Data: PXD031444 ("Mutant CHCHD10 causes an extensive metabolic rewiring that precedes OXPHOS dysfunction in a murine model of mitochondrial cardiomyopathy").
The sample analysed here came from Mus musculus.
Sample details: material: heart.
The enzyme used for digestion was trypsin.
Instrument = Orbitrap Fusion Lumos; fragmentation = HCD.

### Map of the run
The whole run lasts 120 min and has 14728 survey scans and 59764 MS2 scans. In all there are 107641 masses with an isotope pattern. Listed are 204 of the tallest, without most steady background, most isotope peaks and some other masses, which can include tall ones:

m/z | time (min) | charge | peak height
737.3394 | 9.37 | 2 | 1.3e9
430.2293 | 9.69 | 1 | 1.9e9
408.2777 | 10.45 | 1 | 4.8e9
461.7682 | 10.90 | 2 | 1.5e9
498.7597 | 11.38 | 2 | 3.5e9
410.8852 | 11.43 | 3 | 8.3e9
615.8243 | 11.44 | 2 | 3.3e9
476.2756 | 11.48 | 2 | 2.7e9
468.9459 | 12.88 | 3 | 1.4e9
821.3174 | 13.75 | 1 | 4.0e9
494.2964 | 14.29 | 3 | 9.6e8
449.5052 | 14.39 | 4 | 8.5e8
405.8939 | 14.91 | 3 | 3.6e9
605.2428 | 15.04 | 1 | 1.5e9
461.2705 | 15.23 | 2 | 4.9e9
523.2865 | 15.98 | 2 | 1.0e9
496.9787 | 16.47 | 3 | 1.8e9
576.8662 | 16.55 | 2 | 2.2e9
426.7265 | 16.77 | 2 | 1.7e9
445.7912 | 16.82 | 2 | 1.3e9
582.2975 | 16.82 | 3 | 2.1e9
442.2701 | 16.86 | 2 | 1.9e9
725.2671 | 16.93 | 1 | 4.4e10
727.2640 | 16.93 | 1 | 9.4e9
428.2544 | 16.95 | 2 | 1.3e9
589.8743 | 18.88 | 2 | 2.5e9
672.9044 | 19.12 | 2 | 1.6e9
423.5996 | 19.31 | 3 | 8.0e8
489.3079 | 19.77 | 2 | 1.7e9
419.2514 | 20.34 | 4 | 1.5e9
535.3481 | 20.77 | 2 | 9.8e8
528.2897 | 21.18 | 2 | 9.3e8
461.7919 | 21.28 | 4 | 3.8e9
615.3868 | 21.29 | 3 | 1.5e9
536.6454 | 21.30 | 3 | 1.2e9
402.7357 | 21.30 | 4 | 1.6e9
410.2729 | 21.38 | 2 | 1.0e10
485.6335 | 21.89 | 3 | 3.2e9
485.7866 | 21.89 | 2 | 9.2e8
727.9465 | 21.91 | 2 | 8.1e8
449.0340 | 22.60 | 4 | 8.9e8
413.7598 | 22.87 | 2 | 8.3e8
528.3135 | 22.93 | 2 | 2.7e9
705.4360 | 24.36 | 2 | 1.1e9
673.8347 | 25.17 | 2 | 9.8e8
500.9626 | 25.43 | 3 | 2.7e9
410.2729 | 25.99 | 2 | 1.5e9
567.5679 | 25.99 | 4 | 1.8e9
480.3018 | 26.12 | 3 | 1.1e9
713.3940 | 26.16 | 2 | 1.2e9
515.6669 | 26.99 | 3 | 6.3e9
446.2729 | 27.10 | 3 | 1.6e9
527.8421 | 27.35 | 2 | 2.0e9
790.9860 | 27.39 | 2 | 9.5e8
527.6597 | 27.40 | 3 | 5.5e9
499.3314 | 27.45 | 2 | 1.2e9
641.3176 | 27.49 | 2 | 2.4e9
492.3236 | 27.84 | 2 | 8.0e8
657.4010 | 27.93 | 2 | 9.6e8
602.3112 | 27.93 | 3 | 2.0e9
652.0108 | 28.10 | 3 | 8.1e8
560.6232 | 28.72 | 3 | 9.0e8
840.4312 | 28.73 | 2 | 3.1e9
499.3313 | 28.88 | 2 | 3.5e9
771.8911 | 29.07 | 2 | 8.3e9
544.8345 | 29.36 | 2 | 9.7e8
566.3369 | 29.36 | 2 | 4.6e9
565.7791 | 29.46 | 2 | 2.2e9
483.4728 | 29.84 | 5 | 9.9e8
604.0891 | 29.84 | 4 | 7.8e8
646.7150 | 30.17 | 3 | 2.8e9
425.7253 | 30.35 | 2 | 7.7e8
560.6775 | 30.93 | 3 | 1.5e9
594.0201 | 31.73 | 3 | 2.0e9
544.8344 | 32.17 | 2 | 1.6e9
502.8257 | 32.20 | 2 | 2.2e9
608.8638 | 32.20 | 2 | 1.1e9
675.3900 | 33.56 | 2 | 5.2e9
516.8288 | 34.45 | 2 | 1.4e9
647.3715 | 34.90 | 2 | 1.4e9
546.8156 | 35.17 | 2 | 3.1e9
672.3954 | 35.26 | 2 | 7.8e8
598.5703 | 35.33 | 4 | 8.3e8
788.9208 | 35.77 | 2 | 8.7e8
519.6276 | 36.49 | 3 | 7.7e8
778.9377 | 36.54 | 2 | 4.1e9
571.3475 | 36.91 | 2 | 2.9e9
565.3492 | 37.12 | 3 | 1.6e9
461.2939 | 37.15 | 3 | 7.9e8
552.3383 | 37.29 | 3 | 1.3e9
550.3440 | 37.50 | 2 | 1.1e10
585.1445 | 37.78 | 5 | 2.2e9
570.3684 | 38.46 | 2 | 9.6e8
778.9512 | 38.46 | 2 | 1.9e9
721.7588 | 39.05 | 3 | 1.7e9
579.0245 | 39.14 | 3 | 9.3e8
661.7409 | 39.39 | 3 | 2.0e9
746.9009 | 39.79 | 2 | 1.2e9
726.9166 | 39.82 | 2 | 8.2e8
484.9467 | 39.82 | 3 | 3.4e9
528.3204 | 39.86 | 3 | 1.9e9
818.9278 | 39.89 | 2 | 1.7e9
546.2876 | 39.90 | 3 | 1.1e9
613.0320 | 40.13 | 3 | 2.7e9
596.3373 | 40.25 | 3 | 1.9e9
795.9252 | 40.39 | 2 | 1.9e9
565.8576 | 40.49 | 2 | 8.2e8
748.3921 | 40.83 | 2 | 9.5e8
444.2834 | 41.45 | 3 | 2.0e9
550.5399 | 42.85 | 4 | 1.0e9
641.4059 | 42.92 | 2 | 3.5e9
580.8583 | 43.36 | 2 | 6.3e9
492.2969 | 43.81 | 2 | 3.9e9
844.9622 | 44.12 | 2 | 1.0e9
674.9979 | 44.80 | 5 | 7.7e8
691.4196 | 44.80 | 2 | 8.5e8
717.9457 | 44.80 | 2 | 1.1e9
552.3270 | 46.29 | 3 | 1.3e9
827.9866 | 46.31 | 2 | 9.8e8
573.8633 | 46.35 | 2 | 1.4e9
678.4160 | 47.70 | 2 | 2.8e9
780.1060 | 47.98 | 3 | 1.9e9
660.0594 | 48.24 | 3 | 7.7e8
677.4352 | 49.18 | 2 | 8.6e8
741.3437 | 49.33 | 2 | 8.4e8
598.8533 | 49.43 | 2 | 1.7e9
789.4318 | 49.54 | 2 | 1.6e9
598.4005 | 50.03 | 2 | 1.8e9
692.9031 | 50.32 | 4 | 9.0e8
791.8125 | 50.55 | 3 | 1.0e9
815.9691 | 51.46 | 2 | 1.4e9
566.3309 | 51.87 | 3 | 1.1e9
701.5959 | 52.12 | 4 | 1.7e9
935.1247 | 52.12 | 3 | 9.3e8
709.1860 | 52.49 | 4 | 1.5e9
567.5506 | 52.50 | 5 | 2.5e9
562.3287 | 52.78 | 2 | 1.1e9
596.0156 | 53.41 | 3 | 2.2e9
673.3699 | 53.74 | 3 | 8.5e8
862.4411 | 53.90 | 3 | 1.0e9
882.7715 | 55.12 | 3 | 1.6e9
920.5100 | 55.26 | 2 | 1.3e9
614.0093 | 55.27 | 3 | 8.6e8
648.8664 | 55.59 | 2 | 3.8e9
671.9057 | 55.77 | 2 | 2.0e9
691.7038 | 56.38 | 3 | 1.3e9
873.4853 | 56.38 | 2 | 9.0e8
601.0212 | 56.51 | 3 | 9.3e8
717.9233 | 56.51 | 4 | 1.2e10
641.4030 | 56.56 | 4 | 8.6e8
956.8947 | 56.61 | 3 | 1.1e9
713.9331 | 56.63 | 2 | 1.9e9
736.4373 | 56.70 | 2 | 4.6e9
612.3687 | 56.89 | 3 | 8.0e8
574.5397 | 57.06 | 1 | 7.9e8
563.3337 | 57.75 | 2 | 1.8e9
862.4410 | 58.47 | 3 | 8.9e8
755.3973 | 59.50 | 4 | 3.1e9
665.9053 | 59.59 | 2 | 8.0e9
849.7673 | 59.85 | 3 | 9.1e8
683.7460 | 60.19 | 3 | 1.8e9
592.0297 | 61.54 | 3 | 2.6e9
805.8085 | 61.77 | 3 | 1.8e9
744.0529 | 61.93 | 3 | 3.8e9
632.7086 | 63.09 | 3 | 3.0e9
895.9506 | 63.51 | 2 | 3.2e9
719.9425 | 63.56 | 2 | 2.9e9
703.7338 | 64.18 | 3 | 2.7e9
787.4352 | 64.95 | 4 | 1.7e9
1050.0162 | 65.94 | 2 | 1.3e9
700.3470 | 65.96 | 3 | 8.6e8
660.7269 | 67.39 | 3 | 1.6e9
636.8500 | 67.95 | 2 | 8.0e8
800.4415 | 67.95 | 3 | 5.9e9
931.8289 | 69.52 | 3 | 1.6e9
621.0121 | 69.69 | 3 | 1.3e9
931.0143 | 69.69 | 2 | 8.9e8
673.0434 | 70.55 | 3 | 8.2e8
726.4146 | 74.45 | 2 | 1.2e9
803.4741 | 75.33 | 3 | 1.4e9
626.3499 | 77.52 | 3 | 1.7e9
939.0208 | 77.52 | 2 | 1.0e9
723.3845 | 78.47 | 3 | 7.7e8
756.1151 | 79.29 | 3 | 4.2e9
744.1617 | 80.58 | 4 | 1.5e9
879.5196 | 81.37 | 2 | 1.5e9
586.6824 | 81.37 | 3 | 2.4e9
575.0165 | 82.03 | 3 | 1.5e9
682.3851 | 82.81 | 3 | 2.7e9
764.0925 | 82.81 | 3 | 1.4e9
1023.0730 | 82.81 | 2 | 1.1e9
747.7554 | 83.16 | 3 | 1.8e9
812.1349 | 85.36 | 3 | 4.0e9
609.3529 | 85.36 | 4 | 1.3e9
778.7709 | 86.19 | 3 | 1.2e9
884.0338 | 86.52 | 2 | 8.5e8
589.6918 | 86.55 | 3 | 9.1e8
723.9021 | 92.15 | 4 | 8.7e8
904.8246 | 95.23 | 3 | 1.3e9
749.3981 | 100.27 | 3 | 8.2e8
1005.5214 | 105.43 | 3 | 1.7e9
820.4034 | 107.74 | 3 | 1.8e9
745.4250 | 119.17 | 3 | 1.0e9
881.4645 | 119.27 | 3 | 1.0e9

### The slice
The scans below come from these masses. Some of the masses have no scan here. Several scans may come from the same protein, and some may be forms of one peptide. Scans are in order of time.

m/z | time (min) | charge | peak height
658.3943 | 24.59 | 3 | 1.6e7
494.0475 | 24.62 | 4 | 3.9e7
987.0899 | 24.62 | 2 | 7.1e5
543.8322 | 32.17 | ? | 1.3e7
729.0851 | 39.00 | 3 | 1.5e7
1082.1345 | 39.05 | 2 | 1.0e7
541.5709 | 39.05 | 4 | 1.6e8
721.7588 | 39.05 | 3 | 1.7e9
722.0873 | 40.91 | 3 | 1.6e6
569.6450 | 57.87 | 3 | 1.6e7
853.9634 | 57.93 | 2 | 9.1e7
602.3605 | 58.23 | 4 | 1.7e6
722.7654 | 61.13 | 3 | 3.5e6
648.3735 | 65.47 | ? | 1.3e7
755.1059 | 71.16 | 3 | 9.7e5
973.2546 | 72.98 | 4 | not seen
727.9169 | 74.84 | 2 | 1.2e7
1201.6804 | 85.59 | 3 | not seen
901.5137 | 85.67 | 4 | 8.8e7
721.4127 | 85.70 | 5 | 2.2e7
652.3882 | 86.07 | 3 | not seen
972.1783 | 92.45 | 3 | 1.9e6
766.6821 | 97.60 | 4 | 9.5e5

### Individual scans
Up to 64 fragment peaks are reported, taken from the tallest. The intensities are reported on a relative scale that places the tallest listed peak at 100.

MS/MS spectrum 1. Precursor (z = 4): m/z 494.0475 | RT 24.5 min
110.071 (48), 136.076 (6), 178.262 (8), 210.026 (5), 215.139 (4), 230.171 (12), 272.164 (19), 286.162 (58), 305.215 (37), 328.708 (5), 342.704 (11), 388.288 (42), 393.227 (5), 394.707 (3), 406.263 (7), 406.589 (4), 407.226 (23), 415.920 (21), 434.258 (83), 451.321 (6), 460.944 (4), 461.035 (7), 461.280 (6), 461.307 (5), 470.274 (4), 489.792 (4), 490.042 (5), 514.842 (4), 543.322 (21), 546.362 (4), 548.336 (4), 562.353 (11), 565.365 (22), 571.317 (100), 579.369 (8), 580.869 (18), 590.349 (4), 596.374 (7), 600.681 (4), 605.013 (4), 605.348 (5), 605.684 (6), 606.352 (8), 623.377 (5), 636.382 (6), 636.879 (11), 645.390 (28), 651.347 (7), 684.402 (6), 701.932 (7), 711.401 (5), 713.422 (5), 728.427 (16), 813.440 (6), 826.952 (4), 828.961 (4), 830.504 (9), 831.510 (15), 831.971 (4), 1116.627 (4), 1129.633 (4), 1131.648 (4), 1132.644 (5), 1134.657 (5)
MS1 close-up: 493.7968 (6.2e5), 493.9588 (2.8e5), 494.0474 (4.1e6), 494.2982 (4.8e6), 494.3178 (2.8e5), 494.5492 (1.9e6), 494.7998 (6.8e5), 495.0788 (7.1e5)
Proposed peptide: (+304.21)-EHIEK(+304.21)YK(+304.21)N (99%)
Assignments: 565.37 is y2+; 728.43 is y3+; 580.87 is y4++; 645.39 is y5++; 701.93 is y6++; 434.26 is b1+; 571.32 is b2+; 286.16 is b2++; 684.40 is b3+; 342.70 is b3++; 813.44 is b4+; 407.23 is b4++; 623.38 is b5++; 415.92 is b5+++; 470.27 is b6+++; 548.34 is y2-NH3+; 711.40 is y3-NH3+; 636.38 is y5-H2O++; 636.88 is y5-NH3++; 406.26 is a1+; 543.32 is a2+; 489.79 is precursor-NH3++++; 562.35 is internal EK(+304.21); 596.37 is internal K(+304.21)Y; 110.07 is imm. H; 136.08 is imm. Y; 305.22 is whole tag; 490.04 is precursor-NH3++++ M+1

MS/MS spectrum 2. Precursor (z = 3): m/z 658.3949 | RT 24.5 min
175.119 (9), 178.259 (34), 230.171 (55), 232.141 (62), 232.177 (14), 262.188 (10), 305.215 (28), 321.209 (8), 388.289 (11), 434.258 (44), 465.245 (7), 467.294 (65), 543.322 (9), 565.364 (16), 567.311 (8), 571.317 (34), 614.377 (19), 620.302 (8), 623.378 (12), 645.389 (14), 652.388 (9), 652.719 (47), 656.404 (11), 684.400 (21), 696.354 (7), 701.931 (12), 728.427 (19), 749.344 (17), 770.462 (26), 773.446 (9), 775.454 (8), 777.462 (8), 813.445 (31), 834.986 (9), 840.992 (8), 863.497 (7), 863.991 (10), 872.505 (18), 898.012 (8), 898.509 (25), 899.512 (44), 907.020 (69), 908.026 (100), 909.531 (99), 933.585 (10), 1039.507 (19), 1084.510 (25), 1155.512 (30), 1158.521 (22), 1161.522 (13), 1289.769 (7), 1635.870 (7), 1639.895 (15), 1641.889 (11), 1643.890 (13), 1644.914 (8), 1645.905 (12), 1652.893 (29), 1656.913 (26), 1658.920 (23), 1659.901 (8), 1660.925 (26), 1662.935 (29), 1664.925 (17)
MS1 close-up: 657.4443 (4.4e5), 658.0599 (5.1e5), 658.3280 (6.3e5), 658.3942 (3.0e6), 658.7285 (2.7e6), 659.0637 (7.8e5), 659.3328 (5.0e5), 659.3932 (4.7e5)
Same neutral mass as scan 1, at another charge and at about the same time. The peaks in common include that scan's b2+, b3+, b4+, b5++, y2+, y3+, y5++ and y6++.
Proposed peptide: (+304.21)-EHIEK(+304.21)YK(+304.21)N (99%)
Assignments: 565.36 is y2+; 728.43 is y3+; 1289.77 is y5+; 645.39 is y5++; 701.93 is y6++; 770.46 is y7++; 434.26 is b1+; 571.32 is b2+; 684.40 is b3+; 813.45 is b4+; 623.38 is b5++; 614.38 is b5-H2O++; 543.32 is a2+; 656.40 is a3+; 652.39 is precursor-H2O+++; 652.72 is precursor-NH3+++; 305.22 is whole tag
Another precursor seems to contribute: (+304.21)-FDETTADGR (2+, m/z 658.33): 175.12 is y1+; 232.14 is y2+; 567.31 is b2+; 620.30 is y6+; 696.35 is b3+; 749.34 is y7+; 1084.51 is b7+

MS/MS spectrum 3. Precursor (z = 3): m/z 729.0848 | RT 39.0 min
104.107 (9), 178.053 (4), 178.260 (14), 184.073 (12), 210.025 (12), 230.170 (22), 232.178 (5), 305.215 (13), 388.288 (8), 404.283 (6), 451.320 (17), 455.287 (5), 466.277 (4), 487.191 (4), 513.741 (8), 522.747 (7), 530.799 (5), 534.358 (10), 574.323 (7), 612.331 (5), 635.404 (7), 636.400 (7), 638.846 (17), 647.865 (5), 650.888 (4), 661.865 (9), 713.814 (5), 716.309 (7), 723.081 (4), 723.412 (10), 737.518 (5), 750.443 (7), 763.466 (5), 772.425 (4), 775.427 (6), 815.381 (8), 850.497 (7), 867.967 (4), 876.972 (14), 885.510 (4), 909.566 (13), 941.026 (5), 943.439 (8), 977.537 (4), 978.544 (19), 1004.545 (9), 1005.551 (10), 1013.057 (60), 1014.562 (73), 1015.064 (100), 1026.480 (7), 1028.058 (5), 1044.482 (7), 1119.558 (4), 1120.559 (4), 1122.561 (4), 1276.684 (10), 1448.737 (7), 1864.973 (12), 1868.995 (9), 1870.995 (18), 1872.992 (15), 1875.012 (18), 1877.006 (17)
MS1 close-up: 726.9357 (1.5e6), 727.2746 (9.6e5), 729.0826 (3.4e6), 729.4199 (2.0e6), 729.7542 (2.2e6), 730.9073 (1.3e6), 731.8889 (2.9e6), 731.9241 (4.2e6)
Proposed peptide: (+304.21)-K(+304.21)GDEYVINGQK(+304.21) and a sodium ion in place of a proton (+21.982 Da), position not fixed by the fragments (90%)
Assignments: 451.32 is y1+; 636.40 is y3+; 750.44 is y4+; 1276.68 is y8+; 638.85 is y8++; 1448.74 is y10+; 737.52 is b1+; 909.57 is b3+; 455.29 is b3++; 530.80 is b4++; 612.33 is b5++; 661.87 is b6++; 775.43 is b8++; 867.97 is b10++; 723.08 is precursor-H2O+++; 723.41 is precursor-NH3+++; 305.22 is whole tag

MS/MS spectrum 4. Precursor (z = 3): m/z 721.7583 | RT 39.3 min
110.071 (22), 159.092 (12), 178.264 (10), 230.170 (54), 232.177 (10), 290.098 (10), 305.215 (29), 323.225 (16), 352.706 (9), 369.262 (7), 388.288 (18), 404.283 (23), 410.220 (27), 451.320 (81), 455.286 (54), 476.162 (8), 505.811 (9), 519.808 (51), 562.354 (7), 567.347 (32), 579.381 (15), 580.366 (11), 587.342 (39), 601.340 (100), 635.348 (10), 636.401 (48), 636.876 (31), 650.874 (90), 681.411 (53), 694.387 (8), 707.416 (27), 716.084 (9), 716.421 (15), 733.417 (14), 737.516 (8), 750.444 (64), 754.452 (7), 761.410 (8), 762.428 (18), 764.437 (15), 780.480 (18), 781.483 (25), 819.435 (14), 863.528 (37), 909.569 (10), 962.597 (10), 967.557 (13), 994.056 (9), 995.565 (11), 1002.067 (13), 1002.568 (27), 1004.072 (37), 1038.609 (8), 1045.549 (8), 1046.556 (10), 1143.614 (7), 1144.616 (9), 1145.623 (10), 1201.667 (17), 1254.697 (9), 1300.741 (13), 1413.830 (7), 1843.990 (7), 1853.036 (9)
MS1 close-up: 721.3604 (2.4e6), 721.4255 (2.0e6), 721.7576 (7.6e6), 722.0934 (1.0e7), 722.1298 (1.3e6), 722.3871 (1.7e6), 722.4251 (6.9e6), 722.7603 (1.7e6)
Compared with scan 3, this peptide measures about 21.98 Da lighter. The peaks in common include that scan's b1+, b3+, b3++, y1+, y3+ and y4+. Shifted by that mass, divided by the ion's charge: that scan's b4++ to 519.81, b5++ to 601.34, b6++ to 650.87, b8++ to 764.44, y8+ to 1254.70.
Proposed peptide: (+304.21)-K(+304.21)GDEYVINGQK(+304.21) (99%)
Assignments: 451.32 is y1+; 579.38 is y2+; 636.40 is y3+; 750.44 is y4+; 863.53 is y5+; 962.60 is y6+; 1254.70 is y8+; 737.52 is b1+; 369.26 is b1++; 909.57 is b3+; 455.29 is b3++; 1038.61 is b4+; 519.81 is b4++; 1201.67 is b5+; 601.34 is b5++; 1300.74 is b6+; 650.87 is b6++; 1413.83 is b7+; 707.42 is b7++; 764.44 is b8++; 562.35 is y2-NH3+; 733.42 is y4-NH3+; 716.08 is precursor-NH3+++; 305.22 is whole tag; 716.42 is precursor-NH3+++ M+1

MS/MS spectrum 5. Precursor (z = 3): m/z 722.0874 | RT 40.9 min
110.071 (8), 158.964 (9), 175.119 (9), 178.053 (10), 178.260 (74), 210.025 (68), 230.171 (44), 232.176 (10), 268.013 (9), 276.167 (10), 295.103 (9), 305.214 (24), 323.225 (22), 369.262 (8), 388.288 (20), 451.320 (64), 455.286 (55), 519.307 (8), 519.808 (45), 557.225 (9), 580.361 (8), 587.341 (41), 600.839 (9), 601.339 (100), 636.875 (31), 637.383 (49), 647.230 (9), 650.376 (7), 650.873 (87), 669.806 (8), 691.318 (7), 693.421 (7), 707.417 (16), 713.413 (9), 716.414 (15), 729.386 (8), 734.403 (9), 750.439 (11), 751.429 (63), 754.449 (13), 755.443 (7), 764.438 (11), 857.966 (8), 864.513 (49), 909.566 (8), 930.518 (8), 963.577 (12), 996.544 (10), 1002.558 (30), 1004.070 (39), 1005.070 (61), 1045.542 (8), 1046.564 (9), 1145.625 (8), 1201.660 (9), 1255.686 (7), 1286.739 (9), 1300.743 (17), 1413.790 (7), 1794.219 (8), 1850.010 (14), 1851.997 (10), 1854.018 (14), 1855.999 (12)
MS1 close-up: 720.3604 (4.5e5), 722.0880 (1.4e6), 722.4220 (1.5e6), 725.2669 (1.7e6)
Relative to scan 4, this peptide measures about 0.99 Da heavier. Recurring here: that scan's b3++, b4++, b5++, b6+, b6++, b7++, b8++ and y1+. Moved by the same mass: that scan's y2+ to 580.36, y3+ to 637.38, y4+ to 751.43, y5+ to 864.51, y6+ to 963.58.
Proposed peptide: (+304.21)-K(+304.21)GDEYVINGQ(+0.98)K(+304.21) (99%)
Assignments: 451.32 is y1+; 580.36 is y2+; 637.38 is y3+; 751.43 is y4+; 864.51 is y5+; 963.58 is y6+; 1255.69 is y8+; 369.26 is b1++; 909.57 is b3+; 455.29 is b3++; 519.81 is b4++; 601.34 is b5++; 1300.74 is b6+; 650.87 is b6++; 707.42 is b7++; 764.44 is b8++; 734.40 is y4-NH3+; 716.41 is precursor-NH3+++; 305.21 is whole tag

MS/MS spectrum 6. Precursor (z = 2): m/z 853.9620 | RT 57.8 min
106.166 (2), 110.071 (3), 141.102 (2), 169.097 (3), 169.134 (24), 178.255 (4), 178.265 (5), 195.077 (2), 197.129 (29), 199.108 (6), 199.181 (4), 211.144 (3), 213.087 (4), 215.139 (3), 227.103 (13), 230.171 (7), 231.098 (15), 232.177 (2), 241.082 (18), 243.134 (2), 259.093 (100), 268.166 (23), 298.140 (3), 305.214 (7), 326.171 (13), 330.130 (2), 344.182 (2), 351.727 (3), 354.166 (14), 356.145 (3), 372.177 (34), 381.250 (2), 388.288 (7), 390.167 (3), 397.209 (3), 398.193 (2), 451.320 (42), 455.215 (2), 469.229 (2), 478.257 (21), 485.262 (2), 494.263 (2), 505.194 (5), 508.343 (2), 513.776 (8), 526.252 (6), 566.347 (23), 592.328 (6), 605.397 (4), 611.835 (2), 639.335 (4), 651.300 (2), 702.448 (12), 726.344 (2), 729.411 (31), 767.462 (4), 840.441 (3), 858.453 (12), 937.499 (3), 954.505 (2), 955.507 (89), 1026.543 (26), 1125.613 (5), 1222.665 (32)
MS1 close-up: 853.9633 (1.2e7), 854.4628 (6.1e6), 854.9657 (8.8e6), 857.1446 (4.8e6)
Proposed peptide: EEIIPVAPEYDK(+304.21) (99%)
Assignments: 451.32 is y1+; 566.35 is y2+; 729.41 is y3+; 858.45 is y4+; 955.51 is y5+; 1026.54 is y6+; 513.78 is y6++; 1125.61 is y7+; 1222.67 is y8+; 611.84 is y8++; 259.09 is b2+; 372.18 is b3+; 485.26 is b4+; 840.44 is y4-H2O+; 937.50 is y5-H2O+; 241.08 is b2-H2O+; 354.17 is b3-H2O+; 231.10 is a2+; 344.18 is a3+; 141.10 is internal AP-CO; 169.10 is internal AP; 169.13 is internal PV-CO; 197.13 is internal PV; 199.11 is internal PE-CO; 211.14 is internal IP; 215.14 is internal EI-CO; 227.10 is internal PE; 243.13 is internal EI; 268.17 is internal PVA; 298.14 is internal APE; 381.25 is internal IPVA; 390.17 is internal PEY; 397.21 is internal VAPE; 494.26 is internal PVAPE; 505.19 is internal PEYD; 305.21 is whole tag

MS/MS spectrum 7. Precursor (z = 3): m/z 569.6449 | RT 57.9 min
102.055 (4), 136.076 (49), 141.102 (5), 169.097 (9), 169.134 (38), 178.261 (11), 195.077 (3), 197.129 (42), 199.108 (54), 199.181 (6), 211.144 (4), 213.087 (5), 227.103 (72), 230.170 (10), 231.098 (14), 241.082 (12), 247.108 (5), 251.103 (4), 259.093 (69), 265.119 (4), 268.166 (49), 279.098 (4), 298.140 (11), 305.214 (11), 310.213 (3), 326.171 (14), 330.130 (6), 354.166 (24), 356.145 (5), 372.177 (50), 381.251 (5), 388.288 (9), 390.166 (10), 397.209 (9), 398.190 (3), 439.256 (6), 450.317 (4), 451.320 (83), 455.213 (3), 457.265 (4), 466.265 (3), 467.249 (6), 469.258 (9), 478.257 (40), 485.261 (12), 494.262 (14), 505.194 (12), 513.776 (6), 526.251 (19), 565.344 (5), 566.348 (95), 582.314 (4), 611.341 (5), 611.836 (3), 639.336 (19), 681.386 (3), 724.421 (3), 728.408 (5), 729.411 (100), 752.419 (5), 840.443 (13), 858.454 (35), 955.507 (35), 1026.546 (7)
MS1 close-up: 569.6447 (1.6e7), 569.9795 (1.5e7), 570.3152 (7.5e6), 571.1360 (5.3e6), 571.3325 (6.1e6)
The same neutral mass as scan 6, in a different charge state and at about the same time. Shared peaks include scan 6's y1+, y2+, y3+, y4+, y5+, y6+, y6++ and y8++.
Proposed peptide: EEIIPVAPEYDK(+304.21) (99%)
Assignments: 451.32 is y1+; 566.35 is y2+; 729.41 is y3+; 858.45 is y4+; 955.51 is y5+; 478.26 is y5++; 1026.55 is y6+; 513.78 is y6++; 611.84 is y8++; 259.09 is b2+; 372.18 is b3+; 485.26 is b4+; 582.31 is b5+; 681.39 is b6+; 752.42 is b7+; 840.44 is y4-H2O+; 241.08 is b2-H2O+; 354.17 is b3-H2O+; 467.25 is b4-H2O+; 102.06 is a1+; 231.10 is a2+; 457.27 is a4+; 724.42 is a7+; 141.10 is internal AP-CO; 169.10 is internal AP; 169.13 is internal PV-CO; 197.13 is internal PV; 199.11 is internal PE-CO; 211.14 is internal IP; 227.10 is internal PE; 251.10 is internal YD-CO; 268.17 is internal PVA; 279.10 is internal YD; 298.14 is internal APE; 310.21 is internal IPV; 381.25 is internal IPVA; 390.17 is internal PEY; 397.21 is internal VAPE; 494.26 is internal PVAPE; 505.19 is internal PEYD; 136.08 is imm. Y; 305.21 is whole tag

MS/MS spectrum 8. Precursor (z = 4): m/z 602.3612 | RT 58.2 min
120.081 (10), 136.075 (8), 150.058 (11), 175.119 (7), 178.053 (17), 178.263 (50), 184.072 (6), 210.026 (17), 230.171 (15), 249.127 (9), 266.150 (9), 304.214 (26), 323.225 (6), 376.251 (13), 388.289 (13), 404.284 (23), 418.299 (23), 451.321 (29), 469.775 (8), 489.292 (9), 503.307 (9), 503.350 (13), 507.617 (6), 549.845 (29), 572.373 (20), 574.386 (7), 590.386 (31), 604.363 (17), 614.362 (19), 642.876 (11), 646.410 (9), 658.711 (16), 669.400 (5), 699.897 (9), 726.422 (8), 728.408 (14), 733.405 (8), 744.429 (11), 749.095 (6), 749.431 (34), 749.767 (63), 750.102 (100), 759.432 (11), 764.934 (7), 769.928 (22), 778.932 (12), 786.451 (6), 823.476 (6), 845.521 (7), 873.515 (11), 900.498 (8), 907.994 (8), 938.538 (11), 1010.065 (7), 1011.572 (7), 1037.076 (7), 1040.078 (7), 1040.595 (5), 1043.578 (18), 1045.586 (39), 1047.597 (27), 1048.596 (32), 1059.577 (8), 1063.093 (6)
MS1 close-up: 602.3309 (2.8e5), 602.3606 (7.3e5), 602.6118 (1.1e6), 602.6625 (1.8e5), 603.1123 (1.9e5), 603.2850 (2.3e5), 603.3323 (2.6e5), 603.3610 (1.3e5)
Proposed peptide: (+304.21)-ALDEATK(+304.21)YALDRK(+304.21) (90%)
Assignments: 451.32 is y1+; 304.21 is y2++; 376.25 is b1+; 604.36 is b3+; 733.41 is b4+; 669.40 is b7++; 786.45 is b9++; 900.50 is b11++; 136.08 is imm. Y

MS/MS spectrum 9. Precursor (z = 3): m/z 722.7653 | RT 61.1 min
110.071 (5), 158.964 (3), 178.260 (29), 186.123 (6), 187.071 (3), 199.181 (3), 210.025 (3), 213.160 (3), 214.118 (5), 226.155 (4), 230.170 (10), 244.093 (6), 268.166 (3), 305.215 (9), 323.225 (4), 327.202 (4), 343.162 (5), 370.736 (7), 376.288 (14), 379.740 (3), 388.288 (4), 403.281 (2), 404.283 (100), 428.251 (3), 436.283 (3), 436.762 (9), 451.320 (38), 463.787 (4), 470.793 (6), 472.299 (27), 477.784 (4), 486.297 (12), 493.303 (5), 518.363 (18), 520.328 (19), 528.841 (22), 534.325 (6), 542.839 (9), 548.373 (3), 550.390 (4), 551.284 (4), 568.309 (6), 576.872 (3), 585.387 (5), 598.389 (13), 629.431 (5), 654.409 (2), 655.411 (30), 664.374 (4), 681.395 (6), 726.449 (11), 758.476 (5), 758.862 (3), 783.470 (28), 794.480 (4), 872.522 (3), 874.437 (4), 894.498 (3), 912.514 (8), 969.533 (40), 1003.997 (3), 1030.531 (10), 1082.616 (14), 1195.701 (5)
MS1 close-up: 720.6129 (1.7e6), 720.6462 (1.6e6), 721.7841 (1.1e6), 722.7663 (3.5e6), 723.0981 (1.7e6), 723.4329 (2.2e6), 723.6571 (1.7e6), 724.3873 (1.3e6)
Proposed peptide: VPK(+304.21)ENVLIGEGAGFK(+304.21) (99%)
Assignments: 451.32 is y1+; 598.39 is y2+; 655.41 is y3+; 726.45 is y4+; 783.47 is y5+; 912.51 is y6+; 969.53 is y7+; 1082.62 is y8+; 1195.70 is y9+; 629.43 is b3+; 758.48 is b4+; 379.74 is b4++; 872.52 is b5+; 436.76 is b5++; 486.30 is b6++; 542.84 is b7++; 894.50 is y6-H2O+; 370.74 is b4-H2O++; 428.25 is b5-NH3++; 477.78 is b6-NH3++; 534.33 is b7-NH3++; 244.09 is internal GEG; 327.20 is internal NVL; 343.16 is internal ENV; 305.22 is whole tag

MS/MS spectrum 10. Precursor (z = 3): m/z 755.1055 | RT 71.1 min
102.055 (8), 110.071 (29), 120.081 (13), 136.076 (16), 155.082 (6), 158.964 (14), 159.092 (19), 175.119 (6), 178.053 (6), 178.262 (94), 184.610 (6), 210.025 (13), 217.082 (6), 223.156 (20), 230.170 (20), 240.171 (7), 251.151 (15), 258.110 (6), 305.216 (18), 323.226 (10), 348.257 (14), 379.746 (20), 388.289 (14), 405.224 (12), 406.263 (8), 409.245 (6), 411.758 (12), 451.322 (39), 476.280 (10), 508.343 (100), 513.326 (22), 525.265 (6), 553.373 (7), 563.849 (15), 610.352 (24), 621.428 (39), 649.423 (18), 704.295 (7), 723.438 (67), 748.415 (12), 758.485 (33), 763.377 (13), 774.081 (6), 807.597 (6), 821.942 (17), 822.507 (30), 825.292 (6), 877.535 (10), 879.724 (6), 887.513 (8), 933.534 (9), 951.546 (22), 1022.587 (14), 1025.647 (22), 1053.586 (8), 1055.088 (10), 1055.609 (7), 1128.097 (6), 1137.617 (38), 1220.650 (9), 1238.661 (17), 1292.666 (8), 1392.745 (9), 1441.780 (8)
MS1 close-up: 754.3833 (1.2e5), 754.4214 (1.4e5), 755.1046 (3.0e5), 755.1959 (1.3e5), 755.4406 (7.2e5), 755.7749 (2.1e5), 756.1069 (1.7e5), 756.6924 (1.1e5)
Proposed peptide: (+304.21)-TGFIVEADTPGIHIGK(+304.21) (99%)
Assignments: 451.32 is y1+; 508.34 is y2+; 621.43 is y3+; 758.49 is y4+; 379.75 is y4++; 1025.65 is y7+; 513.33 is y7++; 563.85 is y8++; 406.26 is b1+; 610.35 is b3+; 723.44 is b4+; 822.51 is b5+; 951.55 is b6+; 1022.59 is b7+; 1137.62 is b8+; 1238.66 is b9+; 1392.75 is b11+; 821.94 is b13++; 933.53 is b6-H2O+; 1220.65 is b9-H2O+; 155.08 is internal PG; 217.08 is internal DT; 223.16 is internal IH-CO; 251.15 is internal IH; 405.22 is internal PGIH; 102.06 is imm. E; 110.07 is imm. H; 120.08 is imm. F; 305.22 is whole tag

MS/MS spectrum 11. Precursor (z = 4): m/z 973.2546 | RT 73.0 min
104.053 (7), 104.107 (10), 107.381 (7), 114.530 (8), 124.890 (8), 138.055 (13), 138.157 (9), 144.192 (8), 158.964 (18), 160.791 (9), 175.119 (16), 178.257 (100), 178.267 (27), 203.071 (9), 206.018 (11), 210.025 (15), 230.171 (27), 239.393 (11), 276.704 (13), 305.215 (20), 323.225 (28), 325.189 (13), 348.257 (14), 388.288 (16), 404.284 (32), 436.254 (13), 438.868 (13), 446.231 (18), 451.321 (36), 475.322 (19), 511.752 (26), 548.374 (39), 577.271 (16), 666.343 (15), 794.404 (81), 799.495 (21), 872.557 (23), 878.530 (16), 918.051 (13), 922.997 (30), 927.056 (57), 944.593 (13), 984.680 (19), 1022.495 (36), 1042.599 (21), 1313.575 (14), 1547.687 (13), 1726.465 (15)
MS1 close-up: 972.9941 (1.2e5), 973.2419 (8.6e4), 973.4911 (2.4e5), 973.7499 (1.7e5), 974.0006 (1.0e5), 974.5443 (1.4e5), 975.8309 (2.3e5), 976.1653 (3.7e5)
Proposed peptide: (+304.21)-MTEQPMMC(+57.02)AYC(+57.02)VTEPSAGSDVAAIK(+304.21)TK(+304.21) with an M+1 precursor (90%)
Assignments: 451.32 is y1+; 984.68 is y3+; 799.50 is y10++; 878.53 is y12++; 927.06 is y13++; 436.25 is b1+; 666.34 is b3+; 794.40 is b4+; 1022.50 is b6+; 1313.58 is b8+; 1547.69 is b10+; 918.05 is y13-H2O++; 104.05 is imm. M; 305.22 is whole tag

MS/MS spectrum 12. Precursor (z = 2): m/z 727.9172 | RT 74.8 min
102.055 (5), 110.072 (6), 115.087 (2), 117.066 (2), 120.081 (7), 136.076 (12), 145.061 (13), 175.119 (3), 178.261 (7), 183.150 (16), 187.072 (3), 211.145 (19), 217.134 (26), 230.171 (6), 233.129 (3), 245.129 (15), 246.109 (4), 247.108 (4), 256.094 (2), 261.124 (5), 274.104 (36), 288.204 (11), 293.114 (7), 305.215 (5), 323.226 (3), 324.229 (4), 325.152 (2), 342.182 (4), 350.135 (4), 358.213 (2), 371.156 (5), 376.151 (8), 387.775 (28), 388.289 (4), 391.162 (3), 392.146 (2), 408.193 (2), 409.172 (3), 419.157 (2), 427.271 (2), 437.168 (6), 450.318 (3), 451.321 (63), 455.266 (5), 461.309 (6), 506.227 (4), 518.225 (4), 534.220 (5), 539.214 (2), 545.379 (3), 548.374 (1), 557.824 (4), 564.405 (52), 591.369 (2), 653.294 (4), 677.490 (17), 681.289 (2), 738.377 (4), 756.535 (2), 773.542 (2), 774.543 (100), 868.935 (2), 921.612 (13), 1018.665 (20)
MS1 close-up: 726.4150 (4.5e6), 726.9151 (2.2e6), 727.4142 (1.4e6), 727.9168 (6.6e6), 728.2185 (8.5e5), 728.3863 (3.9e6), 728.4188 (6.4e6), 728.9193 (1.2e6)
Proposed peptide: SGEYPFPLIK(+304.21) (99%)
Assignments: 451.32 is y1+; 564.41 is y2+; 677.49 is y3+; 774.54 is y4+; 921.61 is y5+; 461.31 is y5++; 1018.67 is y6+; 591.37 is y7++; 145.06 is b2+; 274.10 is b3+; 437.17 is b4+; 534.22 is b5+; 681.29 is b6+; 756.54 is y4-H2O+; 256.09 is b3-H2O+; 419.16 is b4-H2O+; 117.07 is a2+; 246.11 is a3+; 409.17 is a4+; 506.23 is a5+; 653.29 is a6+; 183.15 is internal PL-CO; 187.07 is internal GE; 211.15 is internal PL; 217.13 is internal PF-CO; 233.13 is internal YP-CO; 245.13 is internal PF; 261.12 is internal YP; 293.11 is internal EY; 324.23 is internal PLI; 342.18 is internal PFP; 350.14 is internal GEY; 358.21 is internal FPL; 408.19 is internal YPF; 455.27 is internal PFPL; 102.06 is imm. E; 120.08 is imm. F; 136.08 is imm. Y; 305.22 is whole tag

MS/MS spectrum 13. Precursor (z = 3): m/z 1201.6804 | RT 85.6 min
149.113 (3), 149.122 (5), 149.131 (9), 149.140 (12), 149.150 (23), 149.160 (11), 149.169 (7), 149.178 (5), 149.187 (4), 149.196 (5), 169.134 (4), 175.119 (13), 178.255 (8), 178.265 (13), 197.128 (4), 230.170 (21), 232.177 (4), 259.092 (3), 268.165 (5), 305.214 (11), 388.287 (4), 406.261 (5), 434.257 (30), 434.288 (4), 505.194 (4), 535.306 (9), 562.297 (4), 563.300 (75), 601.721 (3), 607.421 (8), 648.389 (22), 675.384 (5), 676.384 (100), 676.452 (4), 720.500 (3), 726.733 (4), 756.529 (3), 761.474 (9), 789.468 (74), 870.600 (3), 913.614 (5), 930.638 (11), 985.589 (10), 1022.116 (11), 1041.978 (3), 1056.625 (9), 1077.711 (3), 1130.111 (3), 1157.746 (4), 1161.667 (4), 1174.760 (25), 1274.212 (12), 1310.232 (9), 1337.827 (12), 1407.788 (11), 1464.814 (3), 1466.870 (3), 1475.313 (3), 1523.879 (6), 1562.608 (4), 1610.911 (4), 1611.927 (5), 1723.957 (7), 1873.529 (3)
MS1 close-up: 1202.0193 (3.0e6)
Proposed peptide: (+304.21)-EEIIPVAPEYDK(+304.21)SGEYPFPLIK(+304.21)R (99%)
Assignments: 175.12 is y1+; 607.42 is y2+; 720.50 is y3+; 930.64 is y5+; 1077.71 is y6+; 1174.76 is y7+; 1337.83 is y8+; 1466.87 is y9+; 1523.88 is y10+; 1610.91 is y11+; 1022.12 is y12++; 1274.21 is y16++; 1407.79 is y19++; 434.26 is b1+; 563.30 is b2+; 676.38 is b3+; 789.47 is b4+; 985.59 is b6+; 1056.63 is b7+; 913.61 is y5-NH3+; 1157.75 is y7-NH3+; 406.26 is a1+; 535.31 is a2+; 648.39 is a3+; 761.47 is a4+; 169.13 is internal PV-CO; 197.13 is internal PV; 268.17 is internal PVA; 505.19 is internal PEYD; 756.53 is internal PLIK(+304.21); 305.21 is whole tag; 1611.93 is y11+ M+1

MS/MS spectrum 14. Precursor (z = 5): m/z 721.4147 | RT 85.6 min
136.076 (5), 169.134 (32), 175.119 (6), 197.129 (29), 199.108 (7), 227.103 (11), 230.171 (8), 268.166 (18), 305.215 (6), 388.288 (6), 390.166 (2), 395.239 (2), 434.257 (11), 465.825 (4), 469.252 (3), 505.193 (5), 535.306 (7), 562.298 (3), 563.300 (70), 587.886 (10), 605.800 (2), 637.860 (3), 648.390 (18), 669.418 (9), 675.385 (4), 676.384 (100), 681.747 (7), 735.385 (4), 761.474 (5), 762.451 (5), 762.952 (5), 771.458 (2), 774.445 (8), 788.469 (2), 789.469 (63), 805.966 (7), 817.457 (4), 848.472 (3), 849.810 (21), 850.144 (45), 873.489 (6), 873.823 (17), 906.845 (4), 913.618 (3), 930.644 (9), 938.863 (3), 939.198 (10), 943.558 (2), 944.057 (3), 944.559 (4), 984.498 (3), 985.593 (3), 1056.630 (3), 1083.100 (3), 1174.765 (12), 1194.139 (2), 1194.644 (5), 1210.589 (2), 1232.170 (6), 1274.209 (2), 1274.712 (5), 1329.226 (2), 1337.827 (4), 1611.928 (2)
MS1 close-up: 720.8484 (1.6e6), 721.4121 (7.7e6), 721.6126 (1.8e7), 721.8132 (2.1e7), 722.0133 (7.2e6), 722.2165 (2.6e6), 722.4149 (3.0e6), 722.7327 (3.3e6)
The same neutral mass as scan 13, at another charge and at about the same time. Shared peaks include scan 13's b4+, b6+, b7+, y1+, y5+, y7+, y8+ and y16++.
Proposed peptide: (+304.21)-EEIIPVAPEYDK(+304.21)SGEYPFPLIK(+304.21)R (99%)
Assignments: 175.12 is y1+; 930.64 is y5+; 465.83 is y5++; 1174.77 is y7+; 587.89 is y7++; 1337.83 is y8+; 669.42 is y8++; 762.45 is y10++; 805.97 is y11++; 681.75 is y12+++; 774.45 is y14+++; 817.46 is y15+++; 1274.21 is y16++; 849.81 is y16+++; 873.49 is y17+++; 938.86 is y19+++; 434.26 is b1+; 563.30 is b2+; 676.38 is b3+; 789.47 is b4+; 985.59 is b6+; 1056.63 is b7+; 913.62 is y5-NH3+; 771.46 is b4-H2O+; 535.31 is a2+; 648.39 is a3+; 761.47 is a4+; 169.13 is internal PV-CO; 197.13 is internal PV; 199.11 is internal PE-CO; 227.10 is internal PE; 268.17 is internal PVA; 390.17 is internal PEY; 505.19 is internal PEYD; 136.08 is imm. Y; 305.22 is whole tag; 762.95 is y10++ M+1; 850.14 is y16+++ M+1; 873.82 is y17+++ M+1; 939.20 is y19+++ M+1; 1274.71 is y16++ M+1

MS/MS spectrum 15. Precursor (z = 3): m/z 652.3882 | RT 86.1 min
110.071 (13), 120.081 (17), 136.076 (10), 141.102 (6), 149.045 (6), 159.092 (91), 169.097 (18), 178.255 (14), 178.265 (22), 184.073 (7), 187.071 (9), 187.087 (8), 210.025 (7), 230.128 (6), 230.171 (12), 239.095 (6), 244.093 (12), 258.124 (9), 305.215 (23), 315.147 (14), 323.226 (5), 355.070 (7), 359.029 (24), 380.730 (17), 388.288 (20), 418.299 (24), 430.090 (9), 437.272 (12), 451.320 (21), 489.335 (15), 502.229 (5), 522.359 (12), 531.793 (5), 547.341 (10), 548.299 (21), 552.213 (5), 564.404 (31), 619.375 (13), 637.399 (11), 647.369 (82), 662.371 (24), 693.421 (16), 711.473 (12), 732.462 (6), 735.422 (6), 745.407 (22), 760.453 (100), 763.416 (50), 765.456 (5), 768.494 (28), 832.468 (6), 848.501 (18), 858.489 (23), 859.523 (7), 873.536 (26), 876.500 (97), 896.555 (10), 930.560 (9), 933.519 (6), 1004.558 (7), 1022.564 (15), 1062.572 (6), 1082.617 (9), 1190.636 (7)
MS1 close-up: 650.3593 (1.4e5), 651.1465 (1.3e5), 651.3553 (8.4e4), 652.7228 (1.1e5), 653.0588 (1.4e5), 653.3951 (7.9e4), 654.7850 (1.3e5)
Proposed peptide: (+304.21)-ENVLIGEGAGFK(+304.21)I (99%)
Assignments: 564.40 is y2+; 711.47 is y3+; 768.49 is y4+; 896.56 is y6+; 1082.62 is y8+; 548.30 is b2+; 647.37 is b3+; 760.45 is b4+; 873.54 is b5+; 930.56 is b6+; 619.38 is a3+; 732.46 is a4+; 244.09 is internal GEG; 637.40 is internal GFK(+304.21); 120.08 is imm. F; 305.22 is whole tag

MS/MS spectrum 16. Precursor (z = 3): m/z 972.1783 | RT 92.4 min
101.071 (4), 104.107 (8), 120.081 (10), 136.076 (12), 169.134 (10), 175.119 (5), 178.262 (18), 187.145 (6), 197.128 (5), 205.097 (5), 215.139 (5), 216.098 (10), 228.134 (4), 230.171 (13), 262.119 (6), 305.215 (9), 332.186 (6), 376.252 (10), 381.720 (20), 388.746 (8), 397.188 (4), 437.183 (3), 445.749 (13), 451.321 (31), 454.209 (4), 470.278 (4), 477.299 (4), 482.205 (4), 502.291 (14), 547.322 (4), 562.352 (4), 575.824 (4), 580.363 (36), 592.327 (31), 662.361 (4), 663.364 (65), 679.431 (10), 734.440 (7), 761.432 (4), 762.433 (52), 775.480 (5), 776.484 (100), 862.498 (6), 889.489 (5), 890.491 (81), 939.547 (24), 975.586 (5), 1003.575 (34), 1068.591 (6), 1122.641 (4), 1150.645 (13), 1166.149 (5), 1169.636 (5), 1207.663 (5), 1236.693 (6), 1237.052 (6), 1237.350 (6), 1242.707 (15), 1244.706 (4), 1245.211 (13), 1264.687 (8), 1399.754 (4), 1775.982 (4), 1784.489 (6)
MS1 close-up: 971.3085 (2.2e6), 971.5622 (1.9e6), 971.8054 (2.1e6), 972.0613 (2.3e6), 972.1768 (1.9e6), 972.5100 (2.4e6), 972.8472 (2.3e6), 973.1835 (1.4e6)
Proposed peptide: (+304.21)-ATDAVQIFGGYGFNTEYPVEK(+304.21) (99%)
Assignments: 451.32 is y1+; 580.36 is y2+; 679.43 is y3+; 776.48 is y4+; 388.75 is y4++; 939.55 is y5+; 470.28 is y5++; 1068.59 is y6+; 1169.64 is y7+; 376.25 is b1+; 477.30 is b2+; 592.33 is b3+; 663.36 is b4+; 762.43 is b5+; 890.49 is b6+; 1003.58 is b7+; 1150.65 is b8+; 1207.66 is b9+; 1264.69 is b10+; 562.35 is y2-H2O+; 734.44 is a5+; 862.50 is a6+; 975.59 is a7+; 1236.69 is a10+; 169.13 is internal PV-CO; 197.13 is internal PV; 205.10 is internal FG; 216.10 is internal NT; 228.13 is internal VQ; 262.12 is internal FN; 482.21 is internal YGFN; 101.07 is imm. Q; 120.08 is imm. F; 136.08 is imm. Y; 305.22 is whole tag

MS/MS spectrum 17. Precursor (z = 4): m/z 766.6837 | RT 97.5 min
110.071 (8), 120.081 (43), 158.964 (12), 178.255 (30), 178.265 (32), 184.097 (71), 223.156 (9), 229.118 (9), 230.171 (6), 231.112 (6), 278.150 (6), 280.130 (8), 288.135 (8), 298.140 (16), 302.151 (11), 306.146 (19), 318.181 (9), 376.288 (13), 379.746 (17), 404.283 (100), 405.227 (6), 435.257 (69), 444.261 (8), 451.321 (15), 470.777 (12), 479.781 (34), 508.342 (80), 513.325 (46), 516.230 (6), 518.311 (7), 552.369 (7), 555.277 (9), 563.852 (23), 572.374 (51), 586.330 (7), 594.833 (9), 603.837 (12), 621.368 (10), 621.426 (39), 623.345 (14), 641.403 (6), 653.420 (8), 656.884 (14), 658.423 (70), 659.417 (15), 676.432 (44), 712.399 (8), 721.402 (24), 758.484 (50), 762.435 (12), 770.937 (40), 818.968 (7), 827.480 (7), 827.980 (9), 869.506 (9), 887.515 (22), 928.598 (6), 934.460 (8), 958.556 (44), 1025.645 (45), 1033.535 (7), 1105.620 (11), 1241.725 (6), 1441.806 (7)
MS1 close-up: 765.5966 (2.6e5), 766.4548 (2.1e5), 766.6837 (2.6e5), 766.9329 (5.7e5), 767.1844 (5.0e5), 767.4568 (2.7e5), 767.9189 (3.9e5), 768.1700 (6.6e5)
Against scan 10, the neutral mass is about 800.41 Da heavier. Shared peaks include scan 10's y1+, y2+, y3+, y4+, y4++, y7+, y7++ and y8++.
Proposed peptide: (+304.21)-VPASK(+100.02)AFTGFIVEADTPGIHIGK(+304.21) (90%)
Assignments: 451.32 is y1+; 508.34 is y2+; 621.43 is y3+; 758.48 is y4+; 379.75 is y4++; 928.60 is y6+; 1025.65 is y7+; 513.33 is y7++; 563.85 is y8++; 1241.73 is y9+; 621.37 is y9++; 656.88 is y10++; 1441.81 is y11+; 721.40 is y11++; 770.94 is y12++; 827.48 is y13++; 404.28 is b1+; 572.37 is b3+; 887.52 is b5+; 444.26 is b5++; 958.56 is b6+; 479.78 is b6++; 1105.62 is b7+; 603.84 is b8++; 762.44 is b11++; 712.40 is y11-H2O++; 818.97 is y13-NH3++; 641.40 is b4-H2O+; 869.51 is b5-H2O+; 435.26 is b5-H2O++; 470.78 is b6-H2O++; 594.83 is b8-H2O++; 623.35 is b9-H2O++; 376.29 is a1+; 229.12 is internal VE; 288.14 is internal FTG-H2O; 306.15 is internal FTG; 318.18 is internal GFI; 405.23 is internal PGIH; 518.31 is internal PGIHI; 555.28 is internal PASK(+100.02)A; 110.07 is imm. H; 120.08 is imm. F; 827.98 is y13++ M+1

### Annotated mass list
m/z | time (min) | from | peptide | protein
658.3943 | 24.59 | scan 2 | (+304.21)-EHIEK(+304.21)YK(+304.21)N | Acadm
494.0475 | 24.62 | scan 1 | (+304.21)-EHIEK(+304.21)YK(+304.21)N | Acadm
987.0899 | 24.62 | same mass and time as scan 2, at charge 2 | (+304.21)-EHIEK(+304.21)YK(+304.21)N | Acadm
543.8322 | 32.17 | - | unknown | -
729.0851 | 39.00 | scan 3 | (+304.21)-K(+304.21)GDEYVINGQK(+304.21), carrying a sodium ion in place of a proton (+21.982 Da) at an undetermined site | Acadm
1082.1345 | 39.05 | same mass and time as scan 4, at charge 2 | (+304.21)-K(+304.21)GDEYVINGQK(+304.21) | Acadm
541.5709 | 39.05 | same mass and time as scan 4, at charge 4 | (+304.21)-K(+304.21)GDEYVINGQK(+304.21) | Acadm
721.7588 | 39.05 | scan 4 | (+304.21)-K(+304.21)GDEYVINGQK(+304.21) | Acadm
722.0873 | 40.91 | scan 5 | (+304.21)-K(+304.21)GDEYVINGQ(+0.98)K(+304.21) | Acadm
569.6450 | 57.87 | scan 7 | EEIIPVAPEYDK(+304.21) | Acadm
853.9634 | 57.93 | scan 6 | EEIIPVAPEYDK(+304.21) | Acadm
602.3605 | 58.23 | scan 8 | (+304.21)-ALDEATK(+304.21)YALDRK(+304.21) | Acadm
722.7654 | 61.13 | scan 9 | VPK(+304.21)ENVLIGEGAGFK(+304.21) | Acadm
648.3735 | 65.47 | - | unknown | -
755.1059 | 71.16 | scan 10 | (+304.21)-TGFIVEADTPGIHIGK(+304.21) | Acadm
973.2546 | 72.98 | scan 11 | (+304.21)-MTEQPMMC(+57.02)AYC(+57.02)VTEPSAGSDVAAIK(+304.21)TK(+304.21) with an M+1 precursor | Acadm
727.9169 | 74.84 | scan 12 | SGEYPFPLIK(+304.21) | Acadm
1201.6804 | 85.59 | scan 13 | (+304.21)-EEIIPVAPEYDK(+304.21)SGEYPFPLIK(+304.21)R | Acadm
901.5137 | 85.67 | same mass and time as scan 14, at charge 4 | (+304.21)-EEIIPVAPEYDK(+304.21)SGEYPFPLIK(+304.21)R | Acadm
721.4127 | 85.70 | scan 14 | (+304.21)-EEIIPVAPEYDK(+304.21)SGEYPFPLIK(+304.21)R | Acadm
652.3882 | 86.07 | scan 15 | (+304.21)-ENVLIGEGAGFK(+304.21)I | Acadm
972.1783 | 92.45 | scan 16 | (+304.21)-ATDAVQIFGGYGFNTEYPVEK(+304.21) | Acadm
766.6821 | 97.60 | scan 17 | (+304.21)-VPASK(+100.02)AFTGFIVEADTPGIHIGK(+304.21) | Acadm

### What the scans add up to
- Scans 1, 2, 3, 4, 5, 6, 7, 8, 9, 10, 11, 12, 13, 14, 15, 16 and 17: 12 peptides of Medium-chain specific acyl-CoA dehydrogenase, mitochondrial (Acadm, P45952). These scans cover residues 58-80, 149-175, 179-189, 213-235, 257-272, 295-307, 369-389 and 414-421 of its 421 residues.